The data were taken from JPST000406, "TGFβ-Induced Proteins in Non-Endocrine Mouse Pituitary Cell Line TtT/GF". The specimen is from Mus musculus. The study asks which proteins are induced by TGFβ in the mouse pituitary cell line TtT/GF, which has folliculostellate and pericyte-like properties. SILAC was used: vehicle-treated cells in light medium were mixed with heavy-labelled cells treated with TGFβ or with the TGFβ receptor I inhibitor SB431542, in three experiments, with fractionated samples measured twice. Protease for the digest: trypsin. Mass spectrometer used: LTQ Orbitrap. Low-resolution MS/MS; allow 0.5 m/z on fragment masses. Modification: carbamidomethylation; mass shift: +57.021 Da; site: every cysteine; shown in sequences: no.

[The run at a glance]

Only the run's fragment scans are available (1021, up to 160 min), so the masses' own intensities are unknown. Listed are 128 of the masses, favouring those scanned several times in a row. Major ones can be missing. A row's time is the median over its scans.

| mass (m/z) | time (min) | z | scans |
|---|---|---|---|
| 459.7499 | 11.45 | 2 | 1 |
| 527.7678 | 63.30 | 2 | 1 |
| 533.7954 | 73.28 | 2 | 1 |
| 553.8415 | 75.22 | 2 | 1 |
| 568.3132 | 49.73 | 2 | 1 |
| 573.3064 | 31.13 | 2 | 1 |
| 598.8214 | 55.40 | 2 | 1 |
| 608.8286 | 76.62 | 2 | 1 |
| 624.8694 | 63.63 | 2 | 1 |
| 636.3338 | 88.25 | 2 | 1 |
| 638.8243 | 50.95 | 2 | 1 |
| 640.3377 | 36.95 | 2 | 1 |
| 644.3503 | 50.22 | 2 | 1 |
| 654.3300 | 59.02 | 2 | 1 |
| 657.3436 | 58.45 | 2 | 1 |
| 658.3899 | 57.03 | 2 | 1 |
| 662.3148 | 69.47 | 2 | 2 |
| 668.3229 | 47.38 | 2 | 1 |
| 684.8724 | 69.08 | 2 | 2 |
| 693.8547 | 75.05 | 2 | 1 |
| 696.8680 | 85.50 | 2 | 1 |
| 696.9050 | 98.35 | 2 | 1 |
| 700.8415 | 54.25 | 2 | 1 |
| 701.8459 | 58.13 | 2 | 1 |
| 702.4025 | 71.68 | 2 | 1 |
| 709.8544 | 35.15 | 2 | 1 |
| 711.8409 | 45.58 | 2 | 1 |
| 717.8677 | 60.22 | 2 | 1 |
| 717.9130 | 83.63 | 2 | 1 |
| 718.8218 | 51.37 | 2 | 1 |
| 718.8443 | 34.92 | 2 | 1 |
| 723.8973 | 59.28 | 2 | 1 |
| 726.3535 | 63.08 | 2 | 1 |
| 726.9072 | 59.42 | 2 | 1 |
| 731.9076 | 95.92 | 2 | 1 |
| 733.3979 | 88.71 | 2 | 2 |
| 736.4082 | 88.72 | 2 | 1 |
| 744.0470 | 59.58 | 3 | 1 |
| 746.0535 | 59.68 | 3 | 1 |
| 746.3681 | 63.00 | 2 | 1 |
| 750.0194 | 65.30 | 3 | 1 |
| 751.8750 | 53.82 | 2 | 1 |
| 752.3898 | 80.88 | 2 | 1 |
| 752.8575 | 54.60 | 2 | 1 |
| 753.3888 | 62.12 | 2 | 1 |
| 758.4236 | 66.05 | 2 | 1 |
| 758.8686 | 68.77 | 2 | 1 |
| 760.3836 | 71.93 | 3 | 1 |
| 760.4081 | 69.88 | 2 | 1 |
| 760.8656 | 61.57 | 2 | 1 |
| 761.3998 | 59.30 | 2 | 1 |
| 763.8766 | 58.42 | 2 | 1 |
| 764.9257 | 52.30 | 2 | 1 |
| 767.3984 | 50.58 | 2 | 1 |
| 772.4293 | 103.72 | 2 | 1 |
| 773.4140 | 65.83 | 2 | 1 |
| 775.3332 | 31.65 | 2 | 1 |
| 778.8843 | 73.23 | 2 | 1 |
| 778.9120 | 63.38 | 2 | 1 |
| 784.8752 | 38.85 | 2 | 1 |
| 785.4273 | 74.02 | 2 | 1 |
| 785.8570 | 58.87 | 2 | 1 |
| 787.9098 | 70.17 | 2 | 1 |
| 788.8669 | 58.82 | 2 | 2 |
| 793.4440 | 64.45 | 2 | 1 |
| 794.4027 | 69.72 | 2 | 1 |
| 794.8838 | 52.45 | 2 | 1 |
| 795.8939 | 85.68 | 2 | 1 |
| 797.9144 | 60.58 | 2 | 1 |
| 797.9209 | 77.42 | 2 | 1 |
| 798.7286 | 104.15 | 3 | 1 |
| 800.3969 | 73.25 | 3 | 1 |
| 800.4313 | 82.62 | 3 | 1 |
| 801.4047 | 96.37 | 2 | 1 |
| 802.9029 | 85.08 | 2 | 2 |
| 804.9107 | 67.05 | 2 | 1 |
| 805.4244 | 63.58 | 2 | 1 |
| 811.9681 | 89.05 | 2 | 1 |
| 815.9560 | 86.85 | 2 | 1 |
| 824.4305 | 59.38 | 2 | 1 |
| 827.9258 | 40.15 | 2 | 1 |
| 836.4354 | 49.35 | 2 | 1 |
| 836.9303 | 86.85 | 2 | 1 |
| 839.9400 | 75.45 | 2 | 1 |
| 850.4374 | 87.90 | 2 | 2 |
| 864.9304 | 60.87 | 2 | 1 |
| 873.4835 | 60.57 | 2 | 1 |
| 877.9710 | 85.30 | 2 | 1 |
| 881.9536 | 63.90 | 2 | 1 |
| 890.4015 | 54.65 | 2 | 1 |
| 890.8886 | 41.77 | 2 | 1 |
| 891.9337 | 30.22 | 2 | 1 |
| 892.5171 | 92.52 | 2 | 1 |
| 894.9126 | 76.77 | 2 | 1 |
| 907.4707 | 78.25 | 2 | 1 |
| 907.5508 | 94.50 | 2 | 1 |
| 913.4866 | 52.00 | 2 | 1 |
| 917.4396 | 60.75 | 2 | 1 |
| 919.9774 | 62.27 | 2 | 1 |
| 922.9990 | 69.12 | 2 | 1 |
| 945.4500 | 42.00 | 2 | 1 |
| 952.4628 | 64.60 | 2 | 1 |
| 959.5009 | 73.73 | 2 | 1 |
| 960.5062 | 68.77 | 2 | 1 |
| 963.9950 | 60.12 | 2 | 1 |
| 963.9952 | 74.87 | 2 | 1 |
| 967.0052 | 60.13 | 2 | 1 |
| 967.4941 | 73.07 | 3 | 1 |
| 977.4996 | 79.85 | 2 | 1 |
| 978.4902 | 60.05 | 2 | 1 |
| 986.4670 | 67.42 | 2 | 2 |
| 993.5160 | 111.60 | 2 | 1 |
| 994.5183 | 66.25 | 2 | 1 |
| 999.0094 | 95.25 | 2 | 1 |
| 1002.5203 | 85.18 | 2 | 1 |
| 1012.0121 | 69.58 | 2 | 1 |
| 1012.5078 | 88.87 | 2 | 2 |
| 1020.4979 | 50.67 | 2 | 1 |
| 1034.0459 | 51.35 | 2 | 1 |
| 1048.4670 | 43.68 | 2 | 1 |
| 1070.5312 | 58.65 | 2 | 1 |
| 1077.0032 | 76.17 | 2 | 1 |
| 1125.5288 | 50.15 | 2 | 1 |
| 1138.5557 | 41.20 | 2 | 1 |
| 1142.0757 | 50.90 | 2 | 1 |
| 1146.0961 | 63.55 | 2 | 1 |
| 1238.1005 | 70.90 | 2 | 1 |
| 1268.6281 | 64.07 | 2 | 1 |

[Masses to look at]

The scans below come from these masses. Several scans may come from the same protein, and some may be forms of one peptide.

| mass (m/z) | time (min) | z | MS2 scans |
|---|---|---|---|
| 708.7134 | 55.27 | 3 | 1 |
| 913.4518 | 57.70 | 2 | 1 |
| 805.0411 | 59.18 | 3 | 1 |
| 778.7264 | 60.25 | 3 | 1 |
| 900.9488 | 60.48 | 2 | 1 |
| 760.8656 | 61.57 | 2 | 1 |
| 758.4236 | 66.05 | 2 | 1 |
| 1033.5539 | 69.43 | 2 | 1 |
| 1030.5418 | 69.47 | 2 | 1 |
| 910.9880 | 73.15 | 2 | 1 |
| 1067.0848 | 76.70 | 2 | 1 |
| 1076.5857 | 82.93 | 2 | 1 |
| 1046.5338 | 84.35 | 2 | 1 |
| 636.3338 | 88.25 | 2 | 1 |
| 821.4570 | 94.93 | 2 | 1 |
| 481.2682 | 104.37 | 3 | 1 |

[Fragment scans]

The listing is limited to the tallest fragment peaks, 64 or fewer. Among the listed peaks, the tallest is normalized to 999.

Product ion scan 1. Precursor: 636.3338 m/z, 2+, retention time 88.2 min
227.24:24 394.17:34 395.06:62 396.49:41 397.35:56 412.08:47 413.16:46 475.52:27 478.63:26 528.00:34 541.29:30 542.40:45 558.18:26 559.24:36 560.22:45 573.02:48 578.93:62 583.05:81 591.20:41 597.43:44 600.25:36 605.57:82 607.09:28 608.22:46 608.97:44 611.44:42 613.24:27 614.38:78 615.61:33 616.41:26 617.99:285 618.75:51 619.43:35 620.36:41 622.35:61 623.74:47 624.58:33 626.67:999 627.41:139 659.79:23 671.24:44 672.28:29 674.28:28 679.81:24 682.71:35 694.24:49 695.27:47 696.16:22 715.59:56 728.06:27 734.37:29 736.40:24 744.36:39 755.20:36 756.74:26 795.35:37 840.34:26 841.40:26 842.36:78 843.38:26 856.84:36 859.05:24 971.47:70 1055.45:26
Best match: not identified

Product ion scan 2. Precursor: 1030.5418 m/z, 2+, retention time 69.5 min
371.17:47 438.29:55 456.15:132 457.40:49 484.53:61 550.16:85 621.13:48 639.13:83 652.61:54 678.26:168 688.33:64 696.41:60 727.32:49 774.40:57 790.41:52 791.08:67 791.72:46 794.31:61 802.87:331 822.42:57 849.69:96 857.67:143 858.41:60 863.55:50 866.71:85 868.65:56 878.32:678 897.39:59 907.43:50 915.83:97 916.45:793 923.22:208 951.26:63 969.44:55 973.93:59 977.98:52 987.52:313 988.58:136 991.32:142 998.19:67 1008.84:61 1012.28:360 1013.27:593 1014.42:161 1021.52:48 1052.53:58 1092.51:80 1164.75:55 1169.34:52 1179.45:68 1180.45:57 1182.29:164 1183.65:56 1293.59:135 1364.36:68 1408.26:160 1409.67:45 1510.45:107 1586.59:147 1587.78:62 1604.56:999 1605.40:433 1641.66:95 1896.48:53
Best match: LTLQPVDNSTISLQMGTNK (confidence 0.99)
Interpreted peaks: 550.16 y5; 678.26 y6; 791.08 y7; 878.32 y8; 991.32 y9; 1092.51 y10; 1179.45 y11; 1293.59 y12; 1408.26 y13; 1604.56 y15; 802.87 y15(2+); 866.71 y16(2+); 923.22 y17(2+); 973.93 y18(2+); 456.15 b4; 1182.29 b11; 1510.45 b14; 1641.66 b15; 1586.59 y15-H2O; 857.67 y16-H2O(2+); 438.29 b4-H2O; 951.26 b9-NH3; 1052.53 b10-NH3; 1021.52 prec-H2O(2+); 1180.45 y11+i; 1587.78 y15-H2O+i; 1605.40 y15+i

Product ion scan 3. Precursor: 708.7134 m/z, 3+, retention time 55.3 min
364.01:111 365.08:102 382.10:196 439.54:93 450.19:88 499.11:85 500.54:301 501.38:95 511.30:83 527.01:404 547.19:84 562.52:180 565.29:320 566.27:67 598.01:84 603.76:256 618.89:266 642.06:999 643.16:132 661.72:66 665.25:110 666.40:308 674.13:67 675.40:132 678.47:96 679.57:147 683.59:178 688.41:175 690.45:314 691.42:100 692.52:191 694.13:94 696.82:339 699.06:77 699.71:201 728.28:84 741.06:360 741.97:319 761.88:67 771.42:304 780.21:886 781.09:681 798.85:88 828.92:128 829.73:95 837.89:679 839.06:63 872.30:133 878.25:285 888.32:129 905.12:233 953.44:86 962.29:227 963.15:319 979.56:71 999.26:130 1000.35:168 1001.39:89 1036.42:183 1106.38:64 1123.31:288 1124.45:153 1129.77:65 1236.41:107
Best match: SLDK(+6)DPLLLSGTHVMEGSGR(+6) (confidence 0.99)
Interpreted peaks: 382.10 y4; 511.30 y5; 642.06 y6; 741.06 y7; 878.25 y8; 439.54 y8(2+); 979.56 y9; 1036.42 y10; 1123.31 y11; 562.52 y11(2+); 1236.41 y12; 618.89 y12(2+); 675.40 y13(2+); 780.21 y15(2+); 837.89 y16(2+); 905.12 y17(2+); 603.76 y17(3+); 450.19 b4; 565.29 b5; 888.32 b8; 692.52 b13(2+); 872.30 b16(2+); 364.01 y4-H2O; 1106.38 y11-NH3; 547.19 b5-H2O; 962.29 y18(2+) or y9-NH3; 566.27 b5+i; 643.16 y6+i; 1124.45 y11+i

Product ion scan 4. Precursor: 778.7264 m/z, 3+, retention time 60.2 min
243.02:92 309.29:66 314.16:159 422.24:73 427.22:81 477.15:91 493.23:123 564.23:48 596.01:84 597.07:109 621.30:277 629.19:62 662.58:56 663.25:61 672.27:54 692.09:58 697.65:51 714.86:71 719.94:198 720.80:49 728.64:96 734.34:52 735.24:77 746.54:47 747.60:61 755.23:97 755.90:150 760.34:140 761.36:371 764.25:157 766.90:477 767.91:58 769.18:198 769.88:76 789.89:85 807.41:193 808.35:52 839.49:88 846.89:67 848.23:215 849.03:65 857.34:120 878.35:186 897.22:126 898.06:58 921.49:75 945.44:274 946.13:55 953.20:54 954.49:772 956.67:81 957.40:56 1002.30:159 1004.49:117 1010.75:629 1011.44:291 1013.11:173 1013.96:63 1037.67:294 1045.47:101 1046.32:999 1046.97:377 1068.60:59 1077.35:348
Best match: NQALNTDNYGHDLASVQALQR(+6) (confidence 0.99)
Interpreted peaks: 422.24 y3; 493.23 y4; 621.30 y5; 807.41 y7; 878.35 y8; 789.89 y14(2+); 846.89 y15(2+); 954.49 y17(2+); 1010.75 y18(2+); 1046.32 y19(2+); 243.02 b2; 314.16 b3; 427.22 b4; 672.27 b12(2+); 728.64 b13(2+); 764.25 b14(2+); 857.34 b16(2+); 921.49 b17(2+); 1077.35 b20(2+); 945.44 y17-H2O(2+); 1037.67 y19-H2O(2+); 663.25 b12-H2O(2+); 719.94 b13-H2O(2+); 755.23 b14-H2O(2+); 1004.49 b19-H2O(2+); 808.35 y7+i

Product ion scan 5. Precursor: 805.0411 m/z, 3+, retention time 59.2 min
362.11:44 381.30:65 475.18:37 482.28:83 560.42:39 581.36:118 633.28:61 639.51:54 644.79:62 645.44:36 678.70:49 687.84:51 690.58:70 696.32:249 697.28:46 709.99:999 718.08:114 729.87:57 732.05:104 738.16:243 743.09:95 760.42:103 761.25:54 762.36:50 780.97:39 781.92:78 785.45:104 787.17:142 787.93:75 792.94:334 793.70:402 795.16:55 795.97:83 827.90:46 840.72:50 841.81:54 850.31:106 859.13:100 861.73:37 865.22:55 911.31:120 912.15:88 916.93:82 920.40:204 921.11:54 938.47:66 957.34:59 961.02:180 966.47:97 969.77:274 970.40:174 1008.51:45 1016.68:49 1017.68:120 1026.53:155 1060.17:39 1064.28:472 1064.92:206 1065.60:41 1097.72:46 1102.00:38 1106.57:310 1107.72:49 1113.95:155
Best match: NSCIVCNMGHSNTEIDVTSLR(+6) (confidence 0.99)
Interpreted peaks: 381.30 y3; 482.28 y4; 581.36 y5; 696.32 y6; 938.47 y8; 718.08 y13(2+); 920.40 y16(2+); 969.77 y17(2+); 1026.53 y18(2+); 1106.57 y19(2+); 362.11 b3; 475.18 b4; 687.84 b12(2+); 916.93 b16(2+); 966.47 b17(2+); 961.02 y17-H2O(2+); 793.70 b14-H2O(2+); 850.31 b15-H2O(2+); 738.16 b13(2+) or y19(3+); 697.28 y6+i

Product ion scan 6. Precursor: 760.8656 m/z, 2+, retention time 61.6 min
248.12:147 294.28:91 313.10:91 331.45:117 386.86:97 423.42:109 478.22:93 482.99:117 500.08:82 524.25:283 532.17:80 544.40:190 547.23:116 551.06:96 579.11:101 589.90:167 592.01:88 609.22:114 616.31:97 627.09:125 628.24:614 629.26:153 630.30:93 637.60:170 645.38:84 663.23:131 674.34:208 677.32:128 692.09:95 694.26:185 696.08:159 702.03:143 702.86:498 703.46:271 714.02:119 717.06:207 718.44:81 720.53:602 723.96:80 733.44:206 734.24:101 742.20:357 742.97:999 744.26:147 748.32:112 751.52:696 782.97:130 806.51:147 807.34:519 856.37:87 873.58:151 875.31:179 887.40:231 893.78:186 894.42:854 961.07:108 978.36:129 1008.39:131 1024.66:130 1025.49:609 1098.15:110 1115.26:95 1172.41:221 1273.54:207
Best match: CSTFMSSPVTELR(+6) (confidence 0.99)
Interpreted peaks: 294.28 y2; 524.25 y4; 720.53 y6; 807.34 y7; 894.42 y8; 1025.49 y9; 1172.41 y10; 1273.54 y11; 248.12 b2; 627.09 b5; 628.24 y11-H2O(2+); 609.22 b5-H2O; 696.08 b6-H2O; 751.52 prec-H2O(2+)

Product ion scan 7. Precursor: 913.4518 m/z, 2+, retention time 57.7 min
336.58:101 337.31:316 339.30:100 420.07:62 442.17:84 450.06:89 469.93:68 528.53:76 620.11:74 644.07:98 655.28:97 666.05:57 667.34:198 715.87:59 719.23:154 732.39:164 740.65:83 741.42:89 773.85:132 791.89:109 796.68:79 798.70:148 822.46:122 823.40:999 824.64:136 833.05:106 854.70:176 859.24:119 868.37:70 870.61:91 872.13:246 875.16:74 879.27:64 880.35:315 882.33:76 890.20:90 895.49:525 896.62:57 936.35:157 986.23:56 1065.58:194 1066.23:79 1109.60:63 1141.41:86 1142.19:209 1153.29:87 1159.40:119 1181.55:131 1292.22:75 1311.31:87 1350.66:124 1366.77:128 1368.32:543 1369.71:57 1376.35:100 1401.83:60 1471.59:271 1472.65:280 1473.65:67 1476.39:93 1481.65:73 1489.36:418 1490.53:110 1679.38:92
Best match: NETLGGTCLNVGCIPSK(+6) (confidence 0.99)
Interpreted peaks: 337.31 y3; 450.06 y4; 667.34 y6; 880.35 y8; 1153.29 y10; 1311.31 y12; 1368.32 y13; 1481.65 y14; 741.42 y14(2+); 791.89 y15(2+); 833.05 b8; 1159.40 b11; 1376.35 b13; 1489.36 b14; 732.39 y14-H2O(2+); 655.28 b7-H2O; 1141.41 b11-H2O; 1471.59 b14-H2O; 1472.65 b14-NH3; 1473.65 b14-NH3+i; 1490.53 b14+i

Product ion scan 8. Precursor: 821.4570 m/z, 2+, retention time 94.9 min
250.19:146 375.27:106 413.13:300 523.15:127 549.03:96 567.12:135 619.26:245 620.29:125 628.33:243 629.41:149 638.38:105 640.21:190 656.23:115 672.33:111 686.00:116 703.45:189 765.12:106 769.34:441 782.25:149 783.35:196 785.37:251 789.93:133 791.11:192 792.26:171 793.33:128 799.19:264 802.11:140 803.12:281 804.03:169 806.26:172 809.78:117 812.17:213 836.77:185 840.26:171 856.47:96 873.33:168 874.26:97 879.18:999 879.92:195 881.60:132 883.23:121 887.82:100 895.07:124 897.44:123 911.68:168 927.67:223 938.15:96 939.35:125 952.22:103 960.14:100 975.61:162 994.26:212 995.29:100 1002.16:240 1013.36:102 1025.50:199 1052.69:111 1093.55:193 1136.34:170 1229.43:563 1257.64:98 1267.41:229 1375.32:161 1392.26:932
Best match: NFISQIVAENLYPK(+6) (confidence 0.99)
Interpreted peaks: 250.19 y2; 413.13 y3; 640.21 y5; 769.34 y6; 840.26 y7; 939.35 y8; 1267.41 y11; 802.11 b7; 873.33 b8; 1002.16 b9; 1229.43 b11; 1392.26 b12; 812.17 prec-H2O(2+); 874.26 b8+i

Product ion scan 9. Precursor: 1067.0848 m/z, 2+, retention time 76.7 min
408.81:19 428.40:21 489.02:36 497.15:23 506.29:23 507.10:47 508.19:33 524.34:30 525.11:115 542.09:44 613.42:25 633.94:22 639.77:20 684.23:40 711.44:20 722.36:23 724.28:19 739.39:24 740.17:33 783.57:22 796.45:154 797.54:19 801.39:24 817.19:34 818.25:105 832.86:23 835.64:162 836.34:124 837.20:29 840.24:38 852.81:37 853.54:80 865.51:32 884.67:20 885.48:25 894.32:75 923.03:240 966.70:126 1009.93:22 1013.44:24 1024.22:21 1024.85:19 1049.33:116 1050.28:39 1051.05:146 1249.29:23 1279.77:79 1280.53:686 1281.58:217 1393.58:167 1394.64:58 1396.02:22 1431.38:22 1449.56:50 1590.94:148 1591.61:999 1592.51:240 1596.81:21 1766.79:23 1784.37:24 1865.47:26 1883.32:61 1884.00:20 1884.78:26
Best match: NSSGPVPTLPEGITVAYTVPK(+6) (confidence 0.99)
Interpreted peaks: 684.23 y6; 1280.53 y12; 1393.58 y13; 1591.61 y15; 796.45 y15(2+); 894.32 y17(2+); 923.03 y18(2+); 966.70 y19(2+); 1009.93 y20(2+); 542.09 b6; 740.17 b8; 1449.56 b15; 525.11 b6-NH3; 836.34 b9-NH3; 1766.79 b18-H2O; 837.20 b9-NH3+i; 1281.58 y12+i; 1394.64 y13+i; 1592.51 y15+i

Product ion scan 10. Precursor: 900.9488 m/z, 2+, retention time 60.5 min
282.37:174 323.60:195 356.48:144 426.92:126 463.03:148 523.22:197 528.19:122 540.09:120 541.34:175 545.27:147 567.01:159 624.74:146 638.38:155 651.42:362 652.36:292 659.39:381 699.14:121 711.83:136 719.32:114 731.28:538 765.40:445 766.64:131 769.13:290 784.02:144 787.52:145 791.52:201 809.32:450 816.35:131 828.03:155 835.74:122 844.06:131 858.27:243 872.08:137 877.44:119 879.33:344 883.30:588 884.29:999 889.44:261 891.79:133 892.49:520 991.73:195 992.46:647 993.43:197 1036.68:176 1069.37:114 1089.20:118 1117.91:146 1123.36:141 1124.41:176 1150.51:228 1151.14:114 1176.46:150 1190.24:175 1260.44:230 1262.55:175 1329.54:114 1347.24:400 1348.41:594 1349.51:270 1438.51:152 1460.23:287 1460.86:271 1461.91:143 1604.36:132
Best match: NPEISHMLNNPELMR(+6) (confidence 0.99)
Interpreted peaks: 651.42 y5; 765.40 y6; 879.33 y7; 992.46 y8; 1123.36 y9; 1260.44 y10; 1347.24 y11; 1460.86 y12; 731.28 y12(2+); 844.06 y14(2+); 541.34 b5; 809.32 b7; 1150.51 b10; 1329.54 y11-H2O; 523.22 b5-H2O; 891.79 prec-H2O(2+); 993.43 y8+i; 1461.91 y12+i

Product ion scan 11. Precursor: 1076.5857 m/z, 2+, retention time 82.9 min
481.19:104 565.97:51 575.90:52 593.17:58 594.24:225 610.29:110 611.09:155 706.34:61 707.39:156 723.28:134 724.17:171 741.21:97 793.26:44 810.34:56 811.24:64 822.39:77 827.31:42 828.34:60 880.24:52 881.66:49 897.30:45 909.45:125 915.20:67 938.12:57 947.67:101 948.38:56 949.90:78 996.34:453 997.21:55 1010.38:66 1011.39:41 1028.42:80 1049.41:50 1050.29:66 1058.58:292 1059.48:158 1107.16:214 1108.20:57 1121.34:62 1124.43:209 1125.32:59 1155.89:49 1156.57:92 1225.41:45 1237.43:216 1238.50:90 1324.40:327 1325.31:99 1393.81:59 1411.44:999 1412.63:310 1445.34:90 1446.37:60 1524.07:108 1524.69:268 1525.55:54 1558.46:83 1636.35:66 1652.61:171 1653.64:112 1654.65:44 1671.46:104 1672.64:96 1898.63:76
Best match: SGLNQGAISSLQSSDILNLTK(+6) (confidence 0.99)
Interpreted peaks: 481.19 y4; 594.24 y5; 707.39 y6; 822.39 y7; 909.45 y8; 996.34 y9; 1124.43 y10; 1237.43 y11; 1324.40 y12; 1411.44 y13; 706.34 y13(2+); 1524.69 y14; 1652.61 y16; 741.21 b8; 828.34 b9; 915.20 b10; 1028.42 b11; 1156.57 b12; 1445.34 b15; 1558.46 b16; 1671.46 b17; 1898.63 b19; 611.09 b7-NH3; 723.28 b8-H2O; 724.17 b8-NH3; 810.34 b9-H2O; 811.24 b9-NH3; 897.30 b10-H2O; 1010.38 b11-H2O; 1225.41 b13-H2O; 610.29 b7-H2O or y11-H2O(2+); 997.21 y9+i; 1125.32 y10+i; 1238.50 y11+i; 1325.31 y12+i; 1412.63 y13+i; 1446.37 b15+i; 1525.55 y14+i; 1672.64 b17+i

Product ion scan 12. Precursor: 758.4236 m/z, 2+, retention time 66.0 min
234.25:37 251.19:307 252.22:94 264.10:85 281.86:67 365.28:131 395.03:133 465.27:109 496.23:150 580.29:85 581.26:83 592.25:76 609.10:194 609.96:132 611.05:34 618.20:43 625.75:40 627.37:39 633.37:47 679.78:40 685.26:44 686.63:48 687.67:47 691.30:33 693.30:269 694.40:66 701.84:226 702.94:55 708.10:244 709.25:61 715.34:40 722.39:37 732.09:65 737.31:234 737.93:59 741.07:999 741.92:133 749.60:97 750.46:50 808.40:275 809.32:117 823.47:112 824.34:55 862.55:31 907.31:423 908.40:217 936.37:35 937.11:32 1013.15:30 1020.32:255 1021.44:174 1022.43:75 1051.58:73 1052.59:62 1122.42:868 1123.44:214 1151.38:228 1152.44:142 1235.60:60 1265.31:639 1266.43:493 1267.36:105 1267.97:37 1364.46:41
Best match: LHNMIVDLDNVVK(+6) (confidence 0.99)
Interpreted peaks: 465.27 y4; 580.29 y5; 693.30 y6; 808.40 y7; 907.31 y8; 1020.32 y9; 1151.38 y10; 1265.31 y11; 633.37 y11(2+); 701.84 y12(2+); 251.19 b2; 365.28 b3; 496.23 b4; 609.10 b5; 708.10 b6; 823.47 b7; 936.37 b8; 1051.58 b9; 592.25 b5-NH3; 691.30 b6-NH3; 749.60 prec-H2O(2+); 694.40 y6+i; 709.25 b6+i; 809.32 y7+i; 824.34 b7+i; 908.40 y8+i; 1021.44 y9+i; 1052.59 b9+i; 1152.44 y10+i; 1266.43 y11+i

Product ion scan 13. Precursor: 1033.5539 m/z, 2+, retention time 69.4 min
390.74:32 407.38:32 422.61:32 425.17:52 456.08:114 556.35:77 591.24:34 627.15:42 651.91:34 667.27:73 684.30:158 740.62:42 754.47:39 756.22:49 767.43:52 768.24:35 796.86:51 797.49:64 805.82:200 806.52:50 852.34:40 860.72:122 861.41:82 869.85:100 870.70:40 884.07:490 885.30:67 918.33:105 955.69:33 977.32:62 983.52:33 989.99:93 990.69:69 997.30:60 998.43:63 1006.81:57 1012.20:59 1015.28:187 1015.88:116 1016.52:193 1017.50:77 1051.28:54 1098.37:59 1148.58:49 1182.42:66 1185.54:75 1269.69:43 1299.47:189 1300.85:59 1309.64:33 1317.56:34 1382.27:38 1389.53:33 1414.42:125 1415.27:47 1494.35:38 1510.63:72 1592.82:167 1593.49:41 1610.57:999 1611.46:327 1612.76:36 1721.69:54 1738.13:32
Compared with scan 2, the neutral mass is about 6.02 Da heavier. The peaks in common include scan 2's b4, b11 and b14. Shifted by that mass: that scan's y6 to 684.30, y8 to 884.07, y9 to 997.30, y10 to 1098.37, y11 to 1185.54.
Best match: LTLQPVDNSTISLQMGTNK(+6) (confidence 0.99)
Interpreted peaks: 425.17 y4; 684.30 y6; 884.07 y8; 997.30 y9; 1098.37 y10; 1185.54 y11; 1299.47 y12; 1414.42 y13; 1610.57 y15; 805.82 y15(2+); 869.85 y16(2+); 456.08 b4; 767.43 b7; 1182.42 b11; 1510.63 b14; 667.27 y6-NH3; 1592.82 y15-H2O; 1721.69 y16-NH3; 860.72 y16-H2O(2+); 1051.28 b10-H2O; 1415.27 y13+i; 1611.46 y15+i

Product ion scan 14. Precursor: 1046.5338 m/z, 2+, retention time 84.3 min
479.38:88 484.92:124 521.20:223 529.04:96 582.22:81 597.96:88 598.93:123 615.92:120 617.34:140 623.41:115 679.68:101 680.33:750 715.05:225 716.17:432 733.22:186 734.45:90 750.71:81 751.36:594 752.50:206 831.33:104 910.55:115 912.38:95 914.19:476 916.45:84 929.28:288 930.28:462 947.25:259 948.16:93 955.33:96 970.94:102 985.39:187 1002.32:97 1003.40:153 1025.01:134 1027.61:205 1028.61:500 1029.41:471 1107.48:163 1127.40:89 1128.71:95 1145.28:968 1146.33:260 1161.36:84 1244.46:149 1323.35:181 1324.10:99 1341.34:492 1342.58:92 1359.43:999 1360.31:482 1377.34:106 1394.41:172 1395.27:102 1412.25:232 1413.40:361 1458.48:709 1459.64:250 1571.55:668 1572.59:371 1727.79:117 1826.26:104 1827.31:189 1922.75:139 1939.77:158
Best match: SFANTLVDVCAYAGSGNVLK(+6) (confidence 0.99)
Interpreted peaks: 751.36 y8; 914.19 y9; 985.39 y10; 1145.28 y11; 1244.46 y12; 1359.43 y13; 1458.48 y14; 1571.55 y15; 521.20 b5; 733.22 b7; 947.25 b9; 1107.48 b10; 1341.34 b12; 1412.25 b13; 1727.79 b17; 1939.77 b19; 1127.40 y11-H2O; 615.92 b6-H2O; 715.05 b7-H2O; 716.17 b7-NH3; 831.33 b8-NH3; 930.28 b9-NH3; 1161.36 b11-NH3; 1323.35 b12-H2O; 1394.41 b13-H2O; 1922.75 b19-NH3; 680.33 y7 or y13(2+); 929.28 b9-H2O or y18(2+); 752.50 y8+i; 948.16 b9+i; 1146.33 y11+i; 1360.31 y13+i; 1395.27 b13-H2O+i; 1459.64 y14+i; 1572.59 y15+i

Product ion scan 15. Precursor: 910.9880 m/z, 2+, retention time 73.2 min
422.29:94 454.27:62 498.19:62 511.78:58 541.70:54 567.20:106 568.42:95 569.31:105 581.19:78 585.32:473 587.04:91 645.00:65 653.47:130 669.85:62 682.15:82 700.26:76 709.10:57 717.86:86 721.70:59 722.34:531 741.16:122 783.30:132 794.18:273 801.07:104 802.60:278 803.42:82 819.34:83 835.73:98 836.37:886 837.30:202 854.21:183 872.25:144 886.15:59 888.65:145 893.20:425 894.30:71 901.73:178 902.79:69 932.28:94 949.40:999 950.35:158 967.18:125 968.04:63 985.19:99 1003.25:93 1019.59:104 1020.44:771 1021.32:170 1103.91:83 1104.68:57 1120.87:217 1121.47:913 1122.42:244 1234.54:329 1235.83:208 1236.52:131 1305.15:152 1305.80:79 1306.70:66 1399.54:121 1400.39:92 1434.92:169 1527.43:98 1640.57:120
Best match: TDAVEALTALNHYQIR(+6) (confidence 0.99)
Interpreted peaks: 422.29 y3; 585.32 y4; 722.34 y5; 836.37 y6; 949.40 y7; 1020.44 y8; 1121.47 y9; 1234.54 y10; 1305.80 y11; 653.47 y11(2+); 717.86 y12(2+); 587.04 b6; 700.26 b7; 872.25 b9; 1236.52 b12; 1399.54 b13; 567.20 y4-H2O; 819.34 y6-NH3; 498.19 b5-H2O; 682.15 b7-H2O; 783.30 b8-H2O; 901.73 prec-H2O(2+); 837.30 y6+i; 950.35 y7+i; 1021.32 y8+i; 1122.42 y9+i; 1306.70 y11+i; 1400.39 b13+i

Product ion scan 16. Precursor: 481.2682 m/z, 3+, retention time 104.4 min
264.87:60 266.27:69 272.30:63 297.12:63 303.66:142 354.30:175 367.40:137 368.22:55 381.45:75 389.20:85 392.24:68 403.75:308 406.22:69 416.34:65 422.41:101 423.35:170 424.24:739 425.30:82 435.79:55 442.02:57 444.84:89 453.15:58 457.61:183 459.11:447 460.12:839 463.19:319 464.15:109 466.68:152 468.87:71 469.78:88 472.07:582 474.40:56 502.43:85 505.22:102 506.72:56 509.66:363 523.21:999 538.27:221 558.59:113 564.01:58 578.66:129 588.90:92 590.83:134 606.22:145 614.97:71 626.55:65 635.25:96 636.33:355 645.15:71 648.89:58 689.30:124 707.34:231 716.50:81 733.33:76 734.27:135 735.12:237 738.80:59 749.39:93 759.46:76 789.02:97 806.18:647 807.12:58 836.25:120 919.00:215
Best match: CANLFEALVGTLK(+6) (confidence 0.99)
Interpreted peaks: 266.27 y2; 424.24 y4; 523.21 y5; 636.33 y6; 707.34 y7; 354.30 y7(2+); 836.25 y8; 459.11 b4; 606.22 b5; 735.12 b6; 806.18 b7; 403.75 b7(2+); 460.12 b8(2+); 509.66 b9(2+); 538.27 b10(2+); 588.90 b11(2+); 406.22 y4-H2O; 505.22 y5-H2O; 442.02 b4-NH3; 425.30 y4+i; 807.12 b7+i

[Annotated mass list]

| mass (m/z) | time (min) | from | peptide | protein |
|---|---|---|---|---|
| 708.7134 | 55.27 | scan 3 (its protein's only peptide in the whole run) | SLDK(+6)DPLLLSGTHVMEGSGR(+6) | Atp2b1 (rests on one peptide) |
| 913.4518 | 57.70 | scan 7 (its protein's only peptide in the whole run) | NETLGGTCLNVGCIPSK(+6) | Dld (rests on one peptide) |
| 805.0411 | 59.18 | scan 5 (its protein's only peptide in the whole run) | NSCIVCNMGHSNTEIDVTSLR(+6) | Ahcyl1 (rests on one peptide) |
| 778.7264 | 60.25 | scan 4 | NQALNTDNYGHDLASVQALQR(+6) | Sptan1 |
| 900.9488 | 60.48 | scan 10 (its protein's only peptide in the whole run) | NPEISHMLNNPELMR(+6) | Ubqln4 (rests on one peptide) |
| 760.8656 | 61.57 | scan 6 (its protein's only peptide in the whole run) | CSTFMSSPVTELR(+6) | Cpox (rests on one peptide) |
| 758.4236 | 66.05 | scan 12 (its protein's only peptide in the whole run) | LHNMIVDLDNVVK(+6) | Immt (rests on one peptide) |
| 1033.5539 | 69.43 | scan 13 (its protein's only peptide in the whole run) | LTLQPVDNSTISLQMGTNK(+6) | Cnn3 (rests on one peptide) |
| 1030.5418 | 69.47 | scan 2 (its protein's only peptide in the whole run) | LTLQPVDNSTISLQMGTNK | Cnn3 (rests on one peptide) |
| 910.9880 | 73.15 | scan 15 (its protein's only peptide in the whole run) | TDAVEALTALNHYQIR(+6) | Hnrnpll (rests on one peptide) |
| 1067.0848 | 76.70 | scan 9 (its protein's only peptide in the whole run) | NSSGPVPTLPEGITVAYTVPK(+6) | Uba5 (rests on one peptide) |
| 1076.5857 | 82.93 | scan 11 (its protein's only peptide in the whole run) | SGLNQGAISSLQSSDILNLTK(+6) | Hectd1 (rests on one peptide) |
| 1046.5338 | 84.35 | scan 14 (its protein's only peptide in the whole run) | SFANTLVDVCAYAGSGNVLK(+6) | Psmd2 (rests on one peptide) |
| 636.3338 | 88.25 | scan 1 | unknown | - |
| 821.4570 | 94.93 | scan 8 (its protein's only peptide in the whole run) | NFISQIVAENLYPK(+6) | Tor1b (rests on one peptide) |
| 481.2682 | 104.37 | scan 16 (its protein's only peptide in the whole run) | CANLFEALVGTLK(+6) | Abracl (rests on one peptide) |